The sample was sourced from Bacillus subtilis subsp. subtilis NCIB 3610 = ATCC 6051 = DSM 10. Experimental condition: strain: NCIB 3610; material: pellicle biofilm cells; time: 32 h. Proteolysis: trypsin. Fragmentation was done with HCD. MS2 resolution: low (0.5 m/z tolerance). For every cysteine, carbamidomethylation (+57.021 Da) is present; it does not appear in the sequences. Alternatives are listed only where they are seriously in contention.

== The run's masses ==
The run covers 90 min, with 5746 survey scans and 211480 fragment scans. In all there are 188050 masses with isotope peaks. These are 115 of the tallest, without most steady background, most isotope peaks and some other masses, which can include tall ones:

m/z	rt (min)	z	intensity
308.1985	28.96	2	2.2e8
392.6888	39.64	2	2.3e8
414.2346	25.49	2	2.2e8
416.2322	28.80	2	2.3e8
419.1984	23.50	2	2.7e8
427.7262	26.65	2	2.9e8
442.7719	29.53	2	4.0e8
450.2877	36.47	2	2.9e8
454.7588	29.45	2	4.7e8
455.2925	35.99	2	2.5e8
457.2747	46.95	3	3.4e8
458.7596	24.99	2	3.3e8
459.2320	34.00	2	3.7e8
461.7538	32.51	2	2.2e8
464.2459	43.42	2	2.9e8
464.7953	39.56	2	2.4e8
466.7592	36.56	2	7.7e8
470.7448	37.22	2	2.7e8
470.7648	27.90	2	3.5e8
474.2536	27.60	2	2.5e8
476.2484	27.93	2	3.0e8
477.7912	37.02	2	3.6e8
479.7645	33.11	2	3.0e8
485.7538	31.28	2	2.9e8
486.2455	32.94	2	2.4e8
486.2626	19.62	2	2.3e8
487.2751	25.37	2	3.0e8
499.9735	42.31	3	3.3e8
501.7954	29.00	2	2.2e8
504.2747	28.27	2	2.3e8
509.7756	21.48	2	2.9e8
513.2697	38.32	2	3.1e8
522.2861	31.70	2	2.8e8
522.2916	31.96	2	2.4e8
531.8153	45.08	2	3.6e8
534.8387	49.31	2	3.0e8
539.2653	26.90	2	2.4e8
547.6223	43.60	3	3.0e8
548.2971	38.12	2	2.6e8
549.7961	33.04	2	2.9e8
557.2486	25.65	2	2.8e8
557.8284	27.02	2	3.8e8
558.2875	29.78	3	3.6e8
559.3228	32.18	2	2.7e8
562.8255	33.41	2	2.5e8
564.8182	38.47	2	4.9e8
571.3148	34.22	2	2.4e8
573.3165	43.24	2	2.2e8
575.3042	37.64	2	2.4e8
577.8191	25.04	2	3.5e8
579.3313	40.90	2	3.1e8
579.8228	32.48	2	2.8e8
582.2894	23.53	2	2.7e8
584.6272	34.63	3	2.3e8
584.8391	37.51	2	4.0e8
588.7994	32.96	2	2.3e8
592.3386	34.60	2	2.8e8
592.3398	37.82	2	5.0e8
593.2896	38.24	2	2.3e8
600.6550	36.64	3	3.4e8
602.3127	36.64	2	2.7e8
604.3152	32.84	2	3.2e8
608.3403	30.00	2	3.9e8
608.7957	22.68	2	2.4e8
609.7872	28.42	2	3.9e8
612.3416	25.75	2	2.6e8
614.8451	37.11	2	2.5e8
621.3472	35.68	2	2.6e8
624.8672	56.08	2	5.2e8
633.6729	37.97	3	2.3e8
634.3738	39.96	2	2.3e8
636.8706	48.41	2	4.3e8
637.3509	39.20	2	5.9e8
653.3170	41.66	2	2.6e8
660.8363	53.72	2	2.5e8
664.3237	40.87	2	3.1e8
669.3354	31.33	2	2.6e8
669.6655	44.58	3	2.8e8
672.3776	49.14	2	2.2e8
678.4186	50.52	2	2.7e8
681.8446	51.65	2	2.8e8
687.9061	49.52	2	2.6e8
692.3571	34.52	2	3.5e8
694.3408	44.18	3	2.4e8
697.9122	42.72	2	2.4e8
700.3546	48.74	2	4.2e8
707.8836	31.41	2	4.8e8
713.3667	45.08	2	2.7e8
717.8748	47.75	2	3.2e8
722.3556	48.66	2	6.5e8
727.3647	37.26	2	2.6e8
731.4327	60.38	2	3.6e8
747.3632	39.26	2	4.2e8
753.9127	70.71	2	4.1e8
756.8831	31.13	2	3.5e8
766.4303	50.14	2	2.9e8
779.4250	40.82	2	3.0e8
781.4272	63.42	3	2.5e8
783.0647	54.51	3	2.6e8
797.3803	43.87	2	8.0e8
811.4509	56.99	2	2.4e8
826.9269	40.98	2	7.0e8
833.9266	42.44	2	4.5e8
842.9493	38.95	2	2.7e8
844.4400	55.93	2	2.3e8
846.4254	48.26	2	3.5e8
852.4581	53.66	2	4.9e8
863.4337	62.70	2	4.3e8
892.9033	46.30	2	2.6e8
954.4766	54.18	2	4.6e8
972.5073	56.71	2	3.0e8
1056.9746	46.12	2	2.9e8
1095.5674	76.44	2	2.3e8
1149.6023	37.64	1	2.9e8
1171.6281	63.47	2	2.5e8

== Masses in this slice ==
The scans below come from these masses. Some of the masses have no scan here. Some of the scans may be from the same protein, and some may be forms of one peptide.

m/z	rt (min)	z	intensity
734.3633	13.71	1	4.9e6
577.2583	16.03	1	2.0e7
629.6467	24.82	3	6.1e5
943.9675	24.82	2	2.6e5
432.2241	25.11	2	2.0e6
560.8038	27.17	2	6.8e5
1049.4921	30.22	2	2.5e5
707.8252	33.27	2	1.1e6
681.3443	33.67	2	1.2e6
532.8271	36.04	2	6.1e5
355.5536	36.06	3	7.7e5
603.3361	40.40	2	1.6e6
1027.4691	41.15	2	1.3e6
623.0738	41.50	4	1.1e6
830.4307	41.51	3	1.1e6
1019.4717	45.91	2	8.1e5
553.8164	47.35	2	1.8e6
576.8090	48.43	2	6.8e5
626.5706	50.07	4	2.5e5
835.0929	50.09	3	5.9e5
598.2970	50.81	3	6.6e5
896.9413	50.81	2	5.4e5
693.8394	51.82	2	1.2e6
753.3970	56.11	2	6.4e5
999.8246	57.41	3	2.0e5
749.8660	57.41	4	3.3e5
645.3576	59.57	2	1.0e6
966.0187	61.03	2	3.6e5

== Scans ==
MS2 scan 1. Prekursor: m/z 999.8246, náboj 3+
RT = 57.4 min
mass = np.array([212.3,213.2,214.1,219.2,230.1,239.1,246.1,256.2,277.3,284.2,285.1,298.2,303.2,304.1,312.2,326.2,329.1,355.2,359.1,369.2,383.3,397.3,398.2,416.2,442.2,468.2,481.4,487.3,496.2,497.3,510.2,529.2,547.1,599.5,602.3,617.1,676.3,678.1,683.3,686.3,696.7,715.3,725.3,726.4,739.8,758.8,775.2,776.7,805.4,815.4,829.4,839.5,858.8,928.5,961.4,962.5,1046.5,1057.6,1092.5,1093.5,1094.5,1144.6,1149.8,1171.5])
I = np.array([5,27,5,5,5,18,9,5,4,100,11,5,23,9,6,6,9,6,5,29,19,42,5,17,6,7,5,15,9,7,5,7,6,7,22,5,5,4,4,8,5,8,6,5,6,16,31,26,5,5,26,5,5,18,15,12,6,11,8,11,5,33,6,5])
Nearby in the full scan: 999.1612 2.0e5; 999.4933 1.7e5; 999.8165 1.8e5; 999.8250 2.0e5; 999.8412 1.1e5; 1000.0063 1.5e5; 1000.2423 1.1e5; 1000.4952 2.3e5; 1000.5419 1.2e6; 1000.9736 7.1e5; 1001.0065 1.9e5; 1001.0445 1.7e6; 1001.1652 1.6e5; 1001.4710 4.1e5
Ion assignments: 219.2 b2; 303.2 y2; 329.1 b3-H2O; 416.2 b4-H2O; 481.4 y7²⁺; 758.8 b14²⁺; 775.2 y6; 776.7 y12²⁺; 961.4 y7; 1046.5 b9; 1092.5 y8
Leading candidate: AFQSIKEELGEPDAILYMWPMEDKR picked at isotope +1
ID confidence: 0.98
Source protein: Polyketide synthase PksM (pksM, P40872)

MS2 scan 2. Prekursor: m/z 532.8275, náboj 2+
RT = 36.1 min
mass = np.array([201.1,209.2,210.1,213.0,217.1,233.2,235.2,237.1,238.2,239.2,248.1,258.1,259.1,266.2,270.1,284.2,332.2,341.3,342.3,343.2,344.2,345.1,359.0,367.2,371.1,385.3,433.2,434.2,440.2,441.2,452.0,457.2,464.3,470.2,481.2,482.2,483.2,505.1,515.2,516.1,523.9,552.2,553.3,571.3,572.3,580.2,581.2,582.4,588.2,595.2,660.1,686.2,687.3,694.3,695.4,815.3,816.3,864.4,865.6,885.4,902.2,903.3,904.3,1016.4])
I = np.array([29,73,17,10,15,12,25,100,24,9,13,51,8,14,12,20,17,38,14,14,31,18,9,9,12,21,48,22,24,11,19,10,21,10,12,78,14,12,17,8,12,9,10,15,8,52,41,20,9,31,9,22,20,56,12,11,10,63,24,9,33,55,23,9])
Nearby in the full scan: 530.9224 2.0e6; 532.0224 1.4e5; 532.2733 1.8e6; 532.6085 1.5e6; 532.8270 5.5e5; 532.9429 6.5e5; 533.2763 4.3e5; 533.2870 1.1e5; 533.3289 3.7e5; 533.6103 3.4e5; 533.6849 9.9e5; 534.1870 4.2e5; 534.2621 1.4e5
Ion assignments: 201.1 b2; 248.1 y2; 258.1 b3; 343.2 a4; 367.2 y3-H2O; 371.1 b4; 385.3 y3; 433.2 y8²⁺; 464.3 y4-H2O; 470.2 b5; 482.2 y4; 483.2 y4 13C; 523.9 p-H2O²⁺; 595.2 y5; 694.3 y6; 695.4 y6 13C; 864.4 y8; 865.6 y8 13C
Leading candidate: SLGLVLPHTK
ID confidence: 0.99
Source protein: Polyketide synthase PksM (pksM, P40872)

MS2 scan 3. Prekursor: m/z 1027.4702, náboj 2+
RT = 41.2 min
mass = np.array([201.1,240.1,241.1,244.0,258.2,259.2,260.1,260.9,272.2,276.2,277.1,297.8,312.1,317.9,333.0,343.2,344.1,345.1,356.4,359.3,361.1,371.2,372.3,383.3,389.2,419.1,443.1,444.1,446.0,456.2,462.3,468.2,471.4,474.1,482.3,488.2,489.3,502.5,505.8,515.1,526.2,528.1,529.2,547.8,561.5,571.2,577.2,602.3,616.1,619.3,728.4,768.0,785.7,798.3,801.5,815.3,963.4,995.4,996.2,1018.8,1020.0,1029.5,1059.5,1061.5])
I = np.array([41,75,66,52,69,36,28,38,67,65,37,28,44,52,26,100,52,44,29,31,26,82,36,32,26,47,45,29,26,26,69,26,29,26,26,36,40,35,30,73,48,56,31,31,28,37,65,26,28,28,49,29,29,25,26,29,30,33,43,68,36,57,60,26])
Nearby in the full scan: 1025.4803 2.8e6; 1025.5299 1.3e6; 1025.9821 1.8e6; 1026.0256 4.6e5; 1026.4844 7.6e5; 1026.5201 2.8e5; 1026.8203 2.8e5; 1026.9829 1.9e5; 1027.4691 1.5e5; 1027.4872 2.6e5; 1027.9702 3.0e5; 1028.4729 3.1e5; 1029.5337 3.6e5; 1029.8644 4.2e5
Ion assignments: 201.1 b2; 240.1 b3-H2O; 258.2 b3; 276.2 y2; 371.2 b4; 462.3 y3; 577.2 y4; 1018.8 p-H2O²⁺
Leading candidate: VTGIFQPAEQGSM[Oxidation]DDWTR
ID confidence: 0.90
Source protein: Polyketide synthase PksM (pksM, P40872)

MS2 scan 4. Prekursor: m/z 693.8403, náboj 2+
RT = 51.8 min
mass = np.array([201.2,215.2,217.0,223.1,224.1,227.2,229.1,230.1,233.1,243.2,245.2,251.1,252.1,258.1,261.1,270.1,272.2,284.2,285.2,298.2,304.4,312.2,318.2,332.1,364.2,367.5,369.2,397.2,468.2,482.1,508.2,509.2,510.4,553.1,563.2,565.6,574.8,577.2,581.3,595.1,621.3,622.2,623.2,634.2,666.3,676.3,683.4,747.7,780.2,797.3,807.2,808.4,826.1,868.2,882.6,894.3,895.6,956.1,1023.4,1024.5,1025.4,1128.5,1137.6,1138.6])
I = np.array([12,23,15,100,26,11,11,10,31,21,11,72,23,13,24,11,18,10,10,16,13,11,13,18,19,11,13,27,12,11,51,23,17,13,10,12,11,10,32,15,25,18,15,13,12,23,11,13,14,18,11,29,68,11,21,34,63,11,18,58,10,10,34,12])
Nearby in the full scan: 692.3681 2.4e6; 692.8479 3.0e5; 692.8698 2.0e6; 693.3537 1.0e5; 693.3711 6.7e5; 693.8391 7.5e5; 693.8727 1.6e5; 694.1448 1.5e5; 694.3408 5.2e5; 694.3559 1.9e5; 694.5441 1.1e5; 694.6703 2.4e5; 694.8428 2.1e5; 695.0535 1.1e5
Ion assignments: 223.1 a2; 233.1 b2-H2O; 251.1 b2; 364.2 b3; 508.2 y4; 509.2 y4 13C; 621.3 y5; 807.2 y6; 894.3 y7; 1023.4 y8
Leading candidate: SYLESWIGFER
ID confidence: 0.99
Source protein: Polyketide synthase PksM (pksM, P40872)

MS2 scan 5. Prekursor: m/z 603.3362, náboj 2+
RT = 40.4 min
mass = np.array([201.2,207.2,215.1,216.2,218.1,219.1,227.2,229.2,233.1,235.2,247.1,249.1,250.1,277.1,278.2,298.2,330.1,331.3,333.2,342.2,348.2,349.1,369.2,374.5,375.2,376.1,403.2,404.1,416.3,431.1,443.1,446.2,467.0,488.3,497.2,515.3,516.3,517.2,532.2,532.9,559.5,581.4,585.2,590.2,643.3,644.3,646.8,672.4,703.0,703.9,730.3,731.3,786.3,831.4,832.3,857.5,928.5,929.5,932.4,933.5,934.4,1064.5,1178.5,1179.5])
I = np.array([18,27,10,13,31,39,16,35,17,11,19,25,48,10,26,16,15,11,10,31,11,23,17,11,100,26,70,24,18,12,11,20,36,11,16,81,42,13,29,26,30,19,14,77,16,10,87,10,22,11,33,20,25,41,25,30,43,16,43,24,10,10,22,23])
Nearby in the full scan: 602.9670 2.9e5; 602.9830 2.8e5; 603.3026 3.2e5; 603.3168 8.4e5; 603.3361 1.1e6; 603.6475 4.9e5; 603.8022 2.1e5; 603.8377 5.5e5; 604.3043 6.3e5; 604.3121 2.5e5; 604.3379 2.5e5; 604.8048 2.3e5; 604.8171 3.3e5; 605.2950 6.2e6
Ion assignments: 215.1 y2-NH3; 250.1 a2; 278.2 b2; 333.2 y3; 349.1 b3; 403.2 b4-NH3; 404.1 b4-NH3 13C; 446.2 y4; 559.5 y5; 672.4 y6; 786.3 y7; 857.5 y8; 928.5 y9; 929.5 y9 13C
Leading candidate: NYAANLILTGR
ID confidence: 0.99
Source protein: Polyketide synthase PksM (pksM, P40872)

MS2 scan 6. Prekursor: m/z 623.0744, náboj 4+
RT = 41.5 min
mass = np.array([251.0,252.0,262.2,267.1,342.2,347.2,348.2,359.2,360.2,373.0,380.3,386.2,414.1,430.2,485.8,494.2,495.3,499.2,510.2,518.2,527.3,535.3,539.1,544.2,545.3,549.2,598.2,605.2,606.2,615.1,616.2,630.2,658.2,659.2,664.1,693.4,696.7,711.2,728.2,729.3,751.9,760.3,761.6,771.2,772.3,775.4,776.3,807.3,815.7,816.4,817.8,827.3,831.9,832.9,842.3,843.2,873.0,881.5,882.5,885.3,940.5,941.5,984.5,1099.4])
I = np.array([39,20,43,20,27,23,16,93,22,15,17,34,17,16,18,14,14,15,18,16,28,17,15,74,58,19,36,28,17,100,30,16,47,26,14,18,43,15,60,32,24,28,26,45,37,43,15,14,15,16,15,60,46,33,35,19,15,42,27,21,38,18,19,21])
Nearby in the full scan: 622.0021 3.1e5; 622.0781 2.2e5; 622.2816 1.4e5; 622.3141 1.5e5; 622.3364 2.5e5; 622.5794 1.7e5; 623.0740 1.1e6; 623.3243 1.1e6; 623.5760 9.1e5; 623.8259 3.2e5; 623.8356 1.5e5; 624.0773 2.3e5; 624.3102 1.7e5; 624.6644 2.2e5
Ion assignments: 251.0 a2; 262.2 y2; 359.2 y3; 360.2 y3 13C; 386.2 b6²⁺; 414.1 y8²⁺; 485.8 b8²⁺; 544.2 y5; 615.1 y6; 616.2 y6 13C; 658.2 b5; 659.2 b5 13C; 696.7 y13²⁺; 711.2 b19³⁺ or y7-NH3; 728.2 y7; 729.3 y7 13C; 760.3 y14²⁺; 771.2 b6; 775.4 b13²⁺; 827.3 y8; 831.9 b14²⁺; 842.3 b7; 843.2 b7 13C; 881.5 b15²⁺; 940.5 y9; 941.5 y9 13C
Leading candidate: MFEHILAQQDAQHLVIAGQPSR
ID confidence: 0.99
Source protein: Polyketide synthase PksM (pksM, P40872)

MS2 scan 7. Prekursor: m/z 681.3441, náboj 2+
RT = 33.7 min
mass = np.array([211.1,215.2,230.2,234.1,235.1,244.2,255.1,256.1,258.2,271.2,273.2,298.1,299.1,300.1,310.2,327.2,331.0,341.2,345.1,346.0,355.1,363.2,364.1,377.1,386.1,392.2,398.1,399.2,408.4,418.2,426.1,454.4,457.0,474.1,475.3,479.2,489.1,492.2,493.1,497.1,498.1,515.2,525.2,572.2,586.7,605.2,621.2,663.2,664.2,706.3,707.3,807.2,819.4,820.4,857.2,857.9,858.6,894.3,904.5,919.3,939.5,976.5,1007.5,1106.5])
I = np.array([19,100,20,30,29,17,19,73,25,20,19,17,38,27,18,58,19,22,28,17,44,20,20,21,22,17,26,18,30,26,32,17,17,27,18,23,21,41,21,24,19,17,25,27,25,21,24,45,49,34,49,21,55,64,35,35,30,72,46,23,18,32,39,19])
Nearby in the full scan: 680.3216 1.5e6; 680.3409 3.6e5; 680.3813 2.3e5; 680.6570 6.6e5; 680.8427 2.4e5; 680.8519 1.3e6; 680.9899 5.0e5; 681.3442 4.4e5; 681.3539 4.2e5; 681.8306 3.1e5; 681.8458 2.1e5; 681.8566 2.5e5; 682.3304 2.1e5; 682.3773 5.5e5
Ion assignments: 256.1 b3; 327.2 a4; 355.1 b4; 377.1 y3; 474.1 y4-H2O; 492.2 y4; 621.2 y5; 807.2 y7; 894.3 y8; 1007.5 y9; 1106.5 y10
Leading candidate: ALAVLSADEDTEK
ID confidence: 0.99
Source protein: Polyketide synthase PksM (pksM, P40872)

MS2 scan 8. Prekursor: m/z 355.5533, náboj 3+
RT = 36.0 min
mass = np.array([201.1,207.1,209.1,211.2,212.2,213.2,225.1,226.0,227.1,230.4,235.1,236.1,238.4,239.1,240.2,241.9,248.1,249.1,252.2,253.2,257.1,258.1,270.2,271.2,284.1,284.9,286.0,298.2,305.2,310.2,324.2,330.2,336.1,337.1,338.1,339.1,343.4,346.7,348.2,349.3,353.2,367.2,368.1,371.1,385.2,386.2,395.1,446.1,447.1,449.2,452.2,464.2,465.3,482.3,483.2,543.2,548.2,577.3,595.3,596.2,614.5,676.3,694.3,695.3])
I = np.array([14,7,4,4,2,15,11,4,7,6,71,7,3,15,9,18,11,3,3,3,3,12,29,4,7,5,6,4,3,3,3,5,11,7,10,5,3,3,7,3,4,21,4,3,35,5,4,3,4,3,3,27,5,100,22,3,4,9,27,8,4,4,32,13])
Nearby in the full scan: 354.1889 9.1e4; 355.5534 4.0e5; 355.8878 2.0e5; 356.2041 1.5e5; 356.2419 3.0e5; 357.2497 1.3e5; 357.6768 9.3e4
Same neutral mass as scan 2, in a different charge state and at about the same time. Recurring here: scan 2's b2, b3, b4, y2, y3, y4, y5 and y6.
Ion assignments: 201.1 b2; 248.1 y2; 258.1 b3; 367.2 y3-H2O; 368.1 y3-H2O 13C; 371.1 b4; 385.2 y3; 386.2 y3 13C; 464.2 y4-H2O; 482.3 y4; 483.2 y4 13C; 577.3 y5-H2O; 595.3 y5; 596.2 y5 13C; 694.3 y6; 695.3 y6 13C
Leading candidate: SLGLVLPHTK
ID confidence: 0.99
Source protein: Polyketide synthase PksM (pksM, P40872)

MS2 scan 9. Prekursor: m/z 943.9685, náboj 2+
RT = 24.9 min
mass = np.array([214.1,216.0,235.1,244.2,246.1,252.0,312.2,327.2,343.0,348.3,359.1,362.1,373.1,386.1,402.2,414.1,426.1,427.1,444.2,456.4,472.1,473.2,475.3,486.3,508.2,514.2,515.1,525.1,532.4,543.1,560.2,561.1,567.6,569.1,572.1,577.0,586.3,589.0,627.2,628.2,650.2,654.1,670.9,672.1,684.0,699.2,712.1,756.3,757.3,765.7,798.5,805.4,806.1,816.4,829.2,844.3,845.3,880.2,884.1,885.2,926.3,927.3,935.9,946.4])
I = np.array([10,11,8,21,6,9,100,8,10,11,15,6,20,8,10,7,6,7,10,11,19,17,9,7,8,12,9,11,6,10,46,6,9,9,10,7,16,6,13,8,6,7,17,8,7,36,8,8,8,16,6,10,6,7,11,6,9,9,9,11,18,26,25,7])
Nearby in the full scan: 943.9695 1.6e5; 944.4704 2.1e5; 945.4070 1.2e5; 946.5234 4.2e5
Ion assignments: 216.0 y2-H2O; 235.1 a2; 348.3 y3; 359.1 b3-H2O; 486.3 a4; 514.2 b4; 560.2 y5; 561.1 y5 13C; 627.2 b5; 756.3 b6
Leading candidate: YVNHIEQTTIQPDNSK
ID confidence: 0.90
Source protein: Polyketide synthase PksM (pksM, P40872)

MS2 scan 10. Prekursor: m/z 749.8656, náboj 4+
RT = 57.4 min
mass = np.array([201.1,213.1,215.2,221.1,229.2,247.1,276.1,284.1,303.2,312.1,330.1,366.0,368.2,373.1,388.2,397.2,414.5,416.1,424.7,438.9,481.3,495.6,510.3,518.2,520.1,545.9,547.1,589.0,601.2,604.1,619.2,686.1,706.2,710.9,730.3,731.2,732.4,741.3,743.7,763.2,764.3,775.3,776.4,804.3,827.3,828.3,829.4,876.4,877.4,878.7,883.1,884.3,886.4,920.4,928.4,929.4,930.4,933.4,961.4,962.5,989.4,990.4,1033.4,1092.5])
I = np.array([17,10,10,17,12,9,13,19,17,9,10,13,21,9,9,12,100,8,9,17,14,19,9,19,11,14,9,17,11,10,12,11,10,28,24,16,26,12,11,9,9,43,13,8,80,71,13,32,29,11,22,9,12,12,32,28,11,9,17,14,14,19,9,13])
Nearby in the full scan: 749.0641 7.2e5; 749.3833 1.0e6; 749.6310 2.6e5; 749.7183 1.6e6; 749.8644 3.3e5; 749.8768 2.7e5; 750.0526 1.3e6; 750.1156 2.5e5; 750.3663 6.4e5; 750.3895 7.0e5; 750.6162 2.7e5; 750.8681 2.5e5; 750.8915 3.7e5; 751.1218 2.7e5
Ion assignments: 201.1 b2-H2O; 303.2 y2; 330.1 b3-NH3; 416.1 b4-H2O; 481.3 y7²⁺; 775.3 y6; 776.4 y6 13C; 804.3 b7; 883.1 y14²⁺; 933.4 b8; 961.4 y7; 1092.5 y8
Leading candidate: AFQSIKEELGEPDAILYMWPMEDKR
ID confidence: 0.90
Source protein: Polyketide synthase PksM (pksM, P40872)

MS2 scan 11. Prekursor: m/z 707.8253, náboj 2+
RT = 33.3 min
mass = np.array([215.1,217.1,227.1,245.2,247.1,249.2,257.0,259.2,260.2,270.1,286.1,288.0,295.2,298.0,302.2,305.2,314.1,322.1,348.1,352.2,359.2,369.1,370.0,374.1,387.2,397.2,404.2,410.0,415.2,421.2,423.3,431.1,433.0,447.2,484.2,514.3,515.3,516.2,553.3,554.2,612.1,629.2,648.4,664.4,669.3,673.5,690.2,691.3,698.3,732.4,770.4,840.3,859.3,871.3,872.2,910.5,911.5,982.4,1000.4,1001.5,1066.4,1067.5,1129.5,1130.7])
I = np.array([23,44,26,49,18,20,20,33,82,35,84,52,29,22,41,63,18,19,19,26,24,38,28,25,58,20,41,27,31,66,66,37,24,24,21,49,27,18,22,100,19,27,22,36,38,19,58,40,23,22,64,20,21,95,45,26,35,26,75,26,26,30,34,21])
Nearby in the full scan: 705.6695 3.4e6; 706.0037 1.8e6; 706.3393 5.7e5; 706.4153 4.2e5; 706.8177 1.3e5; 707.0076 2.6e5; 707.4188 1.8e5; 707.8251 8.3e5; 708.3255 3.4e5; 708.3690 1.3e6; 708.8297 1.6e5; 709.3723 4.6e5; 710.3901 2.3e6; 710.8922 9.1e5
Ion assignments: 260.2 y2; 286.1 b3; 387.2 a4; 397.2 b4-H2O; 415.2 b4; 423.3 y3; 554.2 y4; 669.3 y5; 770.4 y6; 871.3 y7; 872.2 y7 13C; 982.4 y8-H2O; 1000.4 y8; 1001.5 y8 13C; 1129.5 y9; 1130.7 y9 13C
Leading candidate: IGDEETTDMYLK
ID confidence: 0.99
Source protein: Polyketide synthase PksM (pksM, P40872)

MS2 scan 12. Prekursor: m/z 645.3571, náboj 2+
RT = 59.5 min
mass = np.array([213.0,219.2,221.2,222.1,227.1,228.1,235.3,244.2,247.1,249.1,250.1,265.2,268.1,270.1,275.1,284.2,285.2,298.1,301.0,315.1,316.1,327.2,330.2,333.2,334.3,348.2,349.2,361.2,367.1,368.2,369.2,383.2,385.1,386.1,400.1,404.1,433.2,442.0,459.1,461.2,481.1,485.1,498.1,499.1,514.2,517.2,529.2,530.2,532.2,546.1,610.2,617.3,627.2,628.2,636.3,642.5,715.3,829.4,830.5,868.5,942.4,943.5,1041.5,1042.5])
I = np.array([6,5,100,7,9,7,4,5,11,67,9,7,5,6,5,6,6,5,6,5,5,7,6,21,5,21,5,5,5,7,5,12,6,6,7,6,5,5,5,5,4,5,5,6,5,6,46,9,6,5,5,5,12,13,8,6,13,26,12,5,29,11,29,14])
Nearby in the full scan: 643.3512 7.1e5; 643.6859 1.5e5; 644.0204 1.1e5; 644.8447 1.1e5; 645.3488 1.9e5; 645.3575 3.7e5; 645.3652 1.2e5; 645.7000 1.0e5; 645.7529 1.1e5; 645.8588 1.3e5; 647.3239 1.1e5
Ion assignments: 221.2 a2; 249.1 b2; 315.1 y2-H2O; 316.1 y2-NH3; 330.2 b3-H2O; 333.2 y2; 348.2 b3; 433.2 a4; 461.2 b4; 529.2 y4; 530.2 y4 13C; 636.3 p-H2O²⁺; 715.3 y5; 829.4 y6; 830.5 y6 13C; 942.4 y7; 943.5 y7 13C; 1041.5 y8; 1042.5 y8 13C
Leading candidate: TFVINWPVWK
ID confidence: 0.99
Source protein: Polyketide synthase PksM (pksM, P40872)

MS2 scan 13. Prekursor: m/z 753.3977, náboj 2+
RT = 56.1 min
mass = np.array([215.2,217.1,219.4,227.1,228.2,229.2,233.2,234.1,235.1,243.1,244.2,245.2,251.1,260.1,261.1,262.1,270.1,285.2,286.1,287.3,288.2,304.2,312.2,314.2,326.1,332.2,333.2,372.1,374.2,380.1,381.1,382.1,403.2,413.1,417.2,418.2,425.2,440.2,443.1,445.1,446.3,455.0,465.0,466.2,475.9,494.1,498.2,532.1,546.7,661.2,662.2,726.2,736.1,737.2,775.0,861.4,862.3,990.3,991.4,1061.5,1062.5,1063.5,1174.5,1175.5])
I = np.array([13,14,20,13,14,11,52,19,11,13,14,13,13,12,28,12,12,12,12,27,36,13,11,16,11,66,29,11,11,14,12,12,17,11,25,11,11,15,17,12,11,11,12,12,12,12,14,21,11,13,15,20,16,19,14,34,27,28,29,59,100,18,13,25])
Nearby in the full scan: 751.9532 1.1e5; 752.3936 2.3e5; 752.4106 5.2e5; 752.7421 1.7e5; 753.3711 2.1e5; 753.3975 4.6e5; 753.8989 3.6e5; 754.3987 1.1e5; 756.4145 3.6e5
Ion assignments: 304.2 a3 or y2; 314.2 b3-H2O; 332.2 b3; 417.2 y3; 445.1 b4; 498.2 b5-H2O; 532.1 y4; 661.2 y5; 861.4 y7; 990.3 y8; 1061.5 y9; 1174.5 y10
Leading candidate: LAFIAESLEDLER
ID confidence: 0.99
Source protein: Polyketide synthase PksM (pksM, P40872)

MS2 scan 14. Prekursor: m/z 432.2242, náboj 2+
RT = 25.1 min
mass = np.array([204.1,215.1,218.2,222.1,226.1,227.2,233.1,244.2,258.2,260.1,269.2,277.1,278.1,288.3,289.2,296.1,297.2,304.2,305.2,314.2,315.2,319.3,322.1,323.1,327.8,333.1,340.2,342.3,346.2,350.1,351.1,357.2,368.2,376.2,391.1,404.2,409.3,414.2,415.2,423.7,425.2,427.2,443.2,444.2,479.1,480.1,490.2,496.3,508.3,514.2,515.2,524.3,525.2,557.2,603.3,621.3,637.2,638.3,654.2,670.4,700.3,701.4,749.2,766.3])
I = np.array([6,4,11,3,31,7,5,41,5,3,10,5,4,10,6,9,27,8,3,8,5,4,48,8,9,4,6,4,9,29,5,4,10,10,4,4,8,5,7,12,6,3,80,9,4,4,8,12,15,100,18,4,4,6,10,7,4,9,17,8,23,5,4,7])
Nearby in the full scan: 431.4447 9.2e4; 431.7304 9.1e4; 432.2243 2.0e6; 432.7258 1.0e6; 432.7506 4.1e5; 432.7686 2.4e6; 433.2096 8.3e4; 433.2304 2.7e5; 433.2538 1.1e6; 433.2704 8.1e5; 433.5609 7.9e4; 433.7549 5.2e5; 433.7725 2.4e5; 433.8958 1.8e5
Ion assignments: 218.2 y2; 289.2 y3; 322.1 a2; 346.2 y4; 350.1 b2; 351.1 b2 13C; 425.2 y5-H2O; 443.2 y5; 444.2 y5 13C; 490.2 a4; 496.3 y6-H2O; 514.2 y6; 515.2 y6 13C; 557.2 b5-H2O; 700.3 y7; 701.4 y7 13C
Leading candidate: YWAPGAAK
ID confidence: 0.99
Source protein: Polyketide synthase PksM (pksM, P40872)

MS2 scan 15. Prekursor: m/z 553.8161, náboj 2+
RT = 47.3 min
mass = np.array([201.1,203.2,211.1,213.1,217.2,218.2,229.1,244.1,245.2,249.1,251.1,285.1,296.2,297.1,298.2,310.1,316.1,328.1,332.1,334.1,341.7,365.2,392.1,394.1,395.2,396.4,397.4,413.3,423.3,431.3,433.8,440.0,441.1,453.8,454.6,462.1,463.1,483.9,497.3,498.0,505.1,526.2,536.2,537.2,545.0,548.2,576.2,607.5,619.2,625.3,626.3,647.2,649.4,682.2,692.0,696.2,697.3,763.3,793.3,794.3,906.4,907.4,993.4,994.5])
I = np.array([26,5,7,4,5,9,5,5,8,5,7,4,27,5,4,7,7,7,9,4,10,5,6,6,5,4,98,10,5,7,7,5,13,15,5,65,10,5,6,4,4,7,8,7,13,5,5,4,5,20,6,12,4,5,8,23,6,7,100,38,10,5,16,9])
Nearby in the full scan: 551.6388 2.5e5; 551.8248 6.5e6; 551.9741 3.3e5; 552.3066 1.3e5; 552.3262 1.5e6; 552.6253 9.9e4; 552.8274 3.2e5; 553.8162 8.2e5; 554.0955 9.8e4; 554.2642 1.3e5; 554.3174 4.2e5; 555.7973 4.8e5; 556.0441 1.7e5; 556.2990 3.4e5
Ion assignments: 201.1 b2; 218.2 y2; 296.2 b3-H2O; 365.2 y3; 397.4 y7²⁺; 453.8 y8²⁺; 462.1 y4; 463.1 y4 13C; 545.0 p-H2O²⁺; 625.3 y5; 626.3 y5 13C; 696.2 y6; 697.3 y6 13C; 793.3 y7; 794.3 y7 13C; 906.4 y8; 907.4 y8 13C; 993.4 y9; 994.5 y9 13C
Leading candidate: ISLPAYPFAK
ID confidence: 0.99
Source protein: Polyketide synthase PksM (pksM, P40872)

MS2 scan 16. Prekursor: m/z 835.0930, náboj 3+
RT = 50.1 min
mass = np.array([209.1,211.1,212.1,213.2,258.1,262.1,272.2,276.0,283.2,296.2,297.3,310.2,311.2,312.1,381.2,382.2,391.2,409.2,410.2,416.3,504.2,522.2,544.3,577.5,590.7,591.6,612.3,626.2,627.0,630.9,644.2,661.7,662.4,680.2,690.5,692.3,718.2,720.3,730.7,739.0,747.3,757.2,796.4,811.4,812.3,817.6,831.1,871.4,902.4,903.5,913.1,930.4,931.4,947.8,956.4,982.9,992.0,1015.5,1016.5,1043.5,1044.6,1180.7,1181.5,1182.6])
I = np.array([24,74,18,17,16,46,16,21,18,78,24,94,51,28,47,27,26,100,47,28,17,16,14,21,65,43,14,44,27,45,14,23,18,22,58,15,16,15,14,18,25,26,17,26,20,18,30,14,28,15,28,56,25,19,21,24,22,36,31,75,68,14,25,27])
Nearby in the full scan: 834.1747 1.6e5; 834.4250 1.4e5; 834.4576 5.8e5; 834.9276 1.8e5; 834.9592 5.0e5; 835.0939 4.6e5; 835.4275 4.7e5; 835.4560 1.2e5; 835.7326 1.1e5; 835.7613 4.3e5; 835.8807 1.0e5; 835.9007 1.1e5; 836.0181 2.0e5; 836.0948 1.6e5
Ion assignments: 262.1 y2; 272.2 b2; 391.2 a3 or y3-H2O; 409.2 y3; 416.3 b8²⁺; 522.2 y4; 577.5 y17³⁺; 590.7 b11²⁺; 626.2 b12²⁺; 680.2 y6; 690.5 b14²⁺; 730.7 y14²⁺; 811.4 b16²⁺; 930.4 b9; 931.4 b9 13C; 956.4 b19²⁺; 1043.5 b10 or y21²⁺; 1180.7 b11; 1181.5 y11
Leading candidate: DRFGAINGVIHAAGIESDSAIFDK
ID confidence: 0.99
Source protein: Polyketide synthase PksM (pksM, P40872)

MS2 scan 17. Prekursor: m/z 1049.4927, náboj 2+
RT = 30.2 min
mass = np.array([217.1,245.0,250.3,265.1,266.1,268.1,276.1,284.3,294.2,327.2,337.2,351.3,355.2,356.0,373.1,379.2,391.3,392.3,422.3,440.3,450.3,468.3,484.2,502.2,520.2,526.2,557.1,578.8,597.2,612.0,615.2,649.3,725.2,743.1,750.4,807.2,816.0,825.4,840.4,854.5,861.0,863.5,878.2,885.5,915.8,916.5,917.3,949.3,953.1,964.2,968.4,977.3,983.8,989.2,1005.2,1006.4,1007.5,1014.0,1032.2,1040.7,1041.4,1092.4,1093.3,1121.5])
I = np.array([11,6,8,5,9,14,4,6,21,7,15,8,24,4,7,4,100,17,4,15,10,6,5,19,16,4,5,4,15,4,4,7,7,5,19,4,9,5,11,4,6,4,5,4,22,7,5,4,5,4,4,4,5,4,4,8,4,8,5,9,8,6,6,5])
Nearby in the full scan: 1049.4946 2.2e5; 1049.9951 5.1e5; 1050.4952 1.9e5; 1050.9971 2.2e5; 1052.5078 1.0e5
Ion assignments: 250.3 b3-H2O; 268.1 b3; 276.1 y2-H2O; 294.2 y2; 327.2 a4; 337.2 b4-H2O; 355.2 b4; 356.0 b4 13C; 373.1 y3-H2O; 391.3 y3; 392.3 y3 13C; 440.3 a5; 450.3 b5-H2O; 468.3 b5; 502.2 y4-H2O; 520.2 y4; 597.2 b6; 649.3 y5; 750.4 y6; 816.0 y13²⁺; 840.4 b8; 878.2 y7; 915.8 y15²⁺; 1006.4 y8; 1007.5 y8 13C; 1014.0 y17²⁺; 1040.7 p-H2O²⁺; 1092.4 b10; 1121.5 y9
Leading candidate: APVSIEQDHDQQTEEPFK
ID confidence: 0.99
Source protein: Polyketide synthase PksM (pksM, P40872)

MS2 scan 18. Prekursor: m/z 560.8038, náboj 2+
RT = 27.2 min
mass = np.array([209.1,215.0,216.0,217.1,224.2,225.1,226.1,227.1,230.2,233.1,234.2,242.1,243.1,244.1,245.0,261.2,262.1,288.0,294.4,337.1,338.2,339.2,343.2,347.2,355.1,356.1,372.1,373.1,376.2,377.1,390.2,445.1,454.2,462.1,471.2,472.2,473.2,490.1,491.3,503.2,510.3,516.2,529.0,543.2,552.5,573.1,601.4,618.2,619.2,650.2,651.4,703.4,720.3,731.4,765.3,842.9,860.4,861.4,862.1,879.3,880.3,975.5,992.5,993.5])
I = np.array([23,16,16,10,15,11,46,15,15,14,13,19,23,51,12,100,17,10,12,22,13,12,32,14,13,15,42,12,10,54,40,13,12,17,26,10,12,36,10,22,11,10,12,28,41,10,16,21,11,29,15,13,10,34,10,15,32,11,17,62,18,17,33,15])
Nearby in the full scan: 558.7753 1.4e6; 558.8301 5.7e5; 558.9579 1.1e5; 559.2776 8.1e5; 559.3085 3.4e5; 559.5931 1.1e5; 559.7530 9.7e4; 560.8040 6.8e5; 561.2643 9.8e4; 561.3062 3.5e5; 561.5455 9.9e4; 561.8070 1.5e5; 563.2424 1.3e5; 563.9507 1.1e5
Ion assignments: 224.2 b2-H2O; 242.1 b2; 243.1 y2-H2O; 244.1 y2-NH3; 261.2 y2; 356.1 b3; 372.1 y3-H2O; 390.2 y3; 454.2 b4-NH3; 471.2 b4; 472.2 b4 13C; 503.2 y4; 618.2 b5; 619.2 b5 13C; 650.2 y5; 651.4 y5 13C; 731.4 b6; 765.3 y6; 860.4 b7; 879.3 y7; 880.3 y7 13C; 975.5 y8-NH3; 992.5 y8; 993.5 y8 13C
Leading candidate: KLNDFIENK
ID confidence: 0.99
Source protein: Polyketide synthase PksM (pksM, P40872)

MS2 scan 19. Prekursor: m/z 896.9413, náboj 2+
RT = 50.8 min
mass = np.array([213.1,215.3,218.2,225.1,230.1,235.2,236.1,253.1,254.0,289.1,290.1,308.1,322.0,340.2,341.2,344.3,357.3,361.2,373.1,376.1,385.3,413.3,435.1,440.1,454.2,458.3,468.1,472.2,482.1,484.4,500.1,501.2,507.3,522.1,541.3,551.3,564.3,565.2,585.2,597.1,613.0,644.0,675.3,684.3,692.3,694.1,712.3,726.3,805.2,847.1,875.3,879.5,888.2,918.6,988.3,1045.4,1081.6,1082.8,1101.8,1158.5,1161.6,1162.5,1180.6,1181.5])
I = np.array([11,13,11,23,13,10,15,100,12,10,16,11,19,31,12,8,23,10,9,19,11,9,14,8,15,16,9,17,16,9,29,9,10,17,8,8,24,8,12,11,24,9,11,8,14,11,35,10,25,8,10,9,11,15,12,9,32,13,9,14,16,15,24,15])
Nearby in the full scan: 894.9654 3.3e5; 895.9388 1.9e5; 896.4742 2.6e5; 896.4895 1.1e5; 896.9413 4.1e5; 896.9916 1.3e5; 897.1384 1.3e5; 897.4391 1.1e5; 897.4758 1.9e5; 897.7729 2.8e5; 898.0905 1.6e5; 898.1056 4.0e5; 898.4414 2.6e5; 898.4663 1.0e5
Ion assignments: 218.2 y2; 225.1 a2; 235.2 b2-H2O; 253.1 b2; 289.1 y3; 322.0 b3-H2O; 340.2 b3; 376.1 y4; 472.2 a4; 500.1 b4; 501.2 b4 13C; 507.3 y5; 541.3 y10²⁺; 564.3 y6; 565.2 y6 13C; 585.2 a5; 675.3 y7-NH3; 684.3 a6; 692.3 y7; 712.3 b6; 875.3 b7; 888.2 p-H2O²⁺; 918.6 y9; 1081.6 y10; 1180.6 y11; 1181.5 y11 13C
Leading candidate: DHSCIVYLLQGMSAAK
ID confidence: 0.99
Source protein: Polyketide synthase PksM (pksM, P40872)

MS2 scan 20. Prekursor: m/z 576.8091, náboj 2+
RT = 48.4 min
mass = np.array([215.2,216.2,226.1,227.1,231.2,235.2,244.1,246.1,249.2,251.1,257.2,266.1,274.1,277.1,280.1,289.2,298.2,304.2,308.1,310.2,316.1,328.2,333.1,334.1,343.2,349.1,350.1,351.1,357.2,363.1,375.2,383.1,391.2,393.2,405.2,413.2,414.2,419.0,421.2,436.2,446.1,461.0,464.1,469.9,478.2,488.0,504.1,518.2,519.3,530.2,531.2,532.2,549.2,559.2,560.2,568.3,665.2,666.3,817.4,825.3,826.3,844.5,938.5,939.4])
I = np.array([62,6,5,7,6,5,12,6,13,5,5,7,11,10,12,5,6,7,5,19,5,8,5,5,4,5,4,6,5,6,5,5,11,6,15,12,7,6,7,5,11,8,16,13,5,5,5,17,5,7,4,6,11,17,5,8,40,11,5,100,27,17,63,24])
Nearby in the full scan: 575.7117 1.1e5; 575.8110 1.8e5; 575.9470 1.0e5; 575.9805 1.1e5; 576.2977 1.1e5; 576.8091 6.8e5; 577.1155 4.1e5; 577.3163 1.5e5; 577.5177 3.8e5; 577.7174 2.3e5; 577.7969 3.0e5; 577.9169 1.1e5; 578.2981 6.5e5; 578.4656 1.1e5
Ion assignments: 215.2 b2; 304.2 y2; 310.2 b3-H2O; 328.2 b3; 333.1 y5²⁺; 405.2 y3; 413.2 y6²⁺; 469.9 y7²⁺; 518.2 y4; 519.3 y4 13C; 665.2 y5; 666.3 y5 13C; 825.3 y6; 826.3 y6 13C; 938.5 y7; 939.4 y7 13C
Leading candidate: TLICFLTER
ID confidence: 0.99
Source protein: Polyketide synthase PksM (pksM, P40872)

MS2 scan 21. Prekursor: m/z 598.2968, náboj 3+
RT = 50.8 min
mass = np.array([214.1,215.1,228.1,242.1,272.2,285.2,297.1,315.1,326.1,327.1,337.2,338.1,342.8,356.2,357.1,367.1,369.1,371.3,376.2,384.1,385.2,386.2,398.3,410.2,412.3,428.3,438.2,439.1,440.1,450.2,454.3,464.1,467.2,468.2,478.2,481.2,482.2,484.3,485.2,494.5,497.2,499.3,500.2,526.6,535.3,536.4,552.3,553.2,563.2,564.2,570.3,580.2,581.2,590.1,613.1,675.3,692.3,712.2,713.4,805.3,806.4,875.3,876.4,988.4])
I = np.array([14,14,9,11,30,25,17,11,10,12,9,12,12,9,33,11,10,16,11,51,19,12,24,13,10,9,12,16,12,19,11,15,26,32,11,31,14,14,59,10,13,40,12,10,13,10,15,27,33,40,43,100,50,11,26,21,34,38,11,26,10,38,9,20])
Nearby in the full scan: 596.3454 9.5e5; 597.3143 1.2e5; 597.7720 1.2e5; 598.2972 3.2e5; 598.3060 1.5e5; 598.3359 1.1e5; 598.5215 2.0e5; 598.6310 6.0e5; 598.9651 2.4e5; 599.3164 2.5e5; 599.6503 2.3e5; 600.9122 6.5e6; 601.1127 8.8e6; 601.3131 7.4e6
The same neutral mass as scan 19, at another charge and at about the same time. Recurring here: that scan's b6, b7, y4, y6 and y7.
Ion assignments: 357.1 b6²⁺; 376.2 y4; 438.2 b7²⁺; 564.2 y6; 613.1 b5; 692.3 y7; 712.2 b6; 713.4 b6 13C; 805.3 y8; 806.4 y8 13C; 875.3 b7; 876.4 b7 13C; 988.4 b8
Leading candidate: DHSCIVYLLQGMSAAK
ID confidence: 0.99
Source protein: Polyketide synthase PksM (pksM, P40872)

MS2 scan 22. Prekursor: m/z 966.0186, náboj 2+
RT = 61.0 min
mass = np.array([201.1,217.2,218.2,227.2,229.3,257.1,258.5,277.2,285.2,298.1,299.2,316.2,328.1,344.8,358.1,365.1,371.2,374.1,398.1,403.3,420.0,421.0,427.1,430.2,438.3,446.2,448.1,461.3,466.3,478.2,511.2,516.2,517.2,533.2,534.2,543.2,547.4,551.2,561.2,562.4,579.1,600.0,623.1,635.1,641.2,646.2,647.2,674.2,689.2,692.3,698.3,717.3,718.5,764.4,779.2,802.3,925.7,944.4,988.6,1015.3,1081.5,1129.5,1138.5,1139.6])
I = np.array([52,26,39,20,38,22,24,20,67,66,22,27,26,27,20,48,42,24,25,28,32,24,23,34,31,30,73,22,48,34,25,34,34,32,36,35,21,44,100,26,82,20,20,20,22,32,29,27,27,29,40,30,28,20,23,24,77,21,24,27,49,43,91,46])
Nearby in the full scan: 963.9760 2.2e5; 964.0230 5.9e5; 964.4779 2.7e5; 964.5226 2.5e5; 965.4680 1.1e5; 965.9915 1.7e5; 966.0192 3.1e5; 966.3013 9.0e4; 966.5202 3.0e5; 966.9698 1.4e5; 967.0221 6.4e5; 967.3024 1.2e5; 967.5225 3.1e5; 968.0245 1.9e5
Ion assignments: 218.2 y2; 365.1 y3; 448.1 b5-H2O; 461.3 y4-NH3; 478.2 y4; 561.2 b6-H2O; 562.4 b6-H2O 13C; 579.1 b6; 641.2 y5; 692.3 b7; 698.3 y6; 1081.5 y11; 1138.5 y12; 1139.6 y12 13C
Leading candidate: SGGTYLITGGVGGLGYLFAK
ID confidence: 0.99
Source protein: Polyketide synthase PksM (pksM, P40872)

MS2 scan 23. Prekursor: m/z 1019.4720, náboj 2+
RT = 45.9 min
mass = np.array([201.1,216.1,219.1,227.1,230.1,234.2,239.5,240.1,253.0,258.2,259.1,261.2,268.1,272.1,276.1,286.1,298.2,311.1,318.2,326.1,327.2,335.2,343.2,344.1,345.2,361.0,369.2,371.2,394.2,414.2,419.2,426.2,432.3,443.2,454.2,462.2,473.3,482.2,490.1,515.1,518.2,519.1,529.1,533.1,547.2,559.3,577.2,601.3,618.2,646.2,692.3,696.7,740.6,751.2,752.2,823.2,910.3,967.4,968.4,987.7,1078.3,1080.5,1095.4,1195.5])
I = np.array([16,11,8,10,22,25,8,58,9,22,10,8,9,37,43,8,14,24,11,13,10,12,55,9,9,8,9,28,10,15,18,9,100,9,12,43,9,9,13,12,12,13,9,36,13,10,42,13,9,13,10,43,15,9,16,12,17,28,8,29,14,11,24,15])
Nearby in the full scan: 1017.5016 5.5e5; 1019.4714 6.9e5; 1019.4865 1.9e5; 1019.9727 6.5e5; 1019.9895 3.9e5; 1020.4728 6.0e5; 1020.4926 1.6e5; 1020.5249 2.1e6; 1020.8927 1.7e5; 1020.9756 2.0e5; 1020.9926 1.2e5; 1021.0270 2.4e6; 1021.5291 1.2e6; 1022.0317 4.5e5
Compared with scan 3, the neutral mass is about 16.00 Da lighter. Shared peaks include that scan's b2, b3, b4, y2, y3 and y4.
Ion assignments: 201.1 b2; 230.1 a3; 240.1 b3-H2O; 258.2 b3; 276.1 y2; 343.2 a4; 371.2 b4; 462.2 y3; 518.2 b5; 577.2 y4; 646.2 b6; 692.3 y5; 696.7 y12²⁺; 823.2 y6; 910.3 y7; 967.4 y8; 968.4 y8 13C; 1095.4 y9
Leading candidate: VTGIFQPAEQGSMDDWTR
ID confidence: 0.99
Source protein: Polyketide synthase PksM (pksM, P40872)

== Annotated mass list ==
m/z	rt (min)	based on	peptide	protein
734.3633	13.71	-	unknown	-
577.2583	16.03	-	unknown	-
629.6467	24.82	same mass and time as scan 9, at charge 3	YVNHIEQTTIQPDNSK	pksM
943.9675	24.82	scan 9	YVNHIEQTTIQPDNSK	pksM
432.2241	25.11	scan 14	YWAPGAAK	pksM
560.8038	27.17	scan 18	KLNDFIENK	pksM
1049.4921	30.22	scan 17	APVSIEQDHDQQTEEPFK	pksM
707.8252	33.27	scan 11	IGDEETTDMYLK	pksM
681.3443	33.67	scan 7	ALAVLSADEDTEK	pksM
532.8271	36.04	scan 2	SLGLVLPHTK	pksM
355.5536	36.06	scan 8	SLGLVLPHTK	pksM
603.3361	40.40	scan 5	NYAANLILTGR	pksM
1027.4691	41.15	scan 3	VTGIFQPAEQGSM[Oxidation]DDWTR	pksM
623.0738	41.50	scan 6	MFEHILAQQDAQHLVIAGQPSR	pksM
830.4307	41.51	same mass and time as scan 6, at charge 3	MFEHILAQQDAQHLVIAGQPSR	pksM
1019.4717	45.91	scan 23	VTGIFQPAEQGSMDDWTR	pksM
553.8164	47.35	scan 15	ISLPAYPFAK	pksM
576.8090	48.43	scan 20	TLICFLTER	pksM
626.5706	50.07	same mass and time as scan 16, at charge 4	DRFGAINGVIHAAGIESDSAIFDK	pksM
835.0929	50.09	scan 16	DRFGAINGVIHAAGIESDSAIFDK	pksM
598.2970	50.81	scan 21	DHSCIVYLLQGMSAAK	pksM
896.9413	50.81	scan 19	DHSCIVYLLQGMSAAK	pksM
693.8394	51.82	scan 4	SYLESWIGFER	pksM
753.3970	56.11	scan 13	LAFIAESLEDLER	pksM
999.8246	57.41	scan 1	AFQSIKEELGEPDAILYMWPMEDKR picked at isotope +1	pksM
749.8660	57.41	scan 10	AFQSIKEELGEPDAILYMWPMEDKR	pksM
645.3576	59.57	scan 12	TFVINWPVWK	pksM
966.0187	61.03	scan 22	SGGTYLITGGVGGLGYLFAK	pksM

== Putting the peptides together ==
- Scans 1, 2, 3, 4, 5, 6, 7, 8, 9, 10, 11, 12, 13, 14, 15, 16, 17, 18, 19, 20, 21, 22 and 23: 19 peptides of Polyketide synthase PksM (pksM, P40872). These scans cover residues 2801-2822, 2837-2849, 2887-2896, 2899-2924, 2946-2954, 3003-3027, 3031-3046, 3065-3103, 3125-3140, 3143-3162, 3167-3177, 3220-3243, 3314-3323, 3329-3340 and 3355-3376 of its 4262 residues.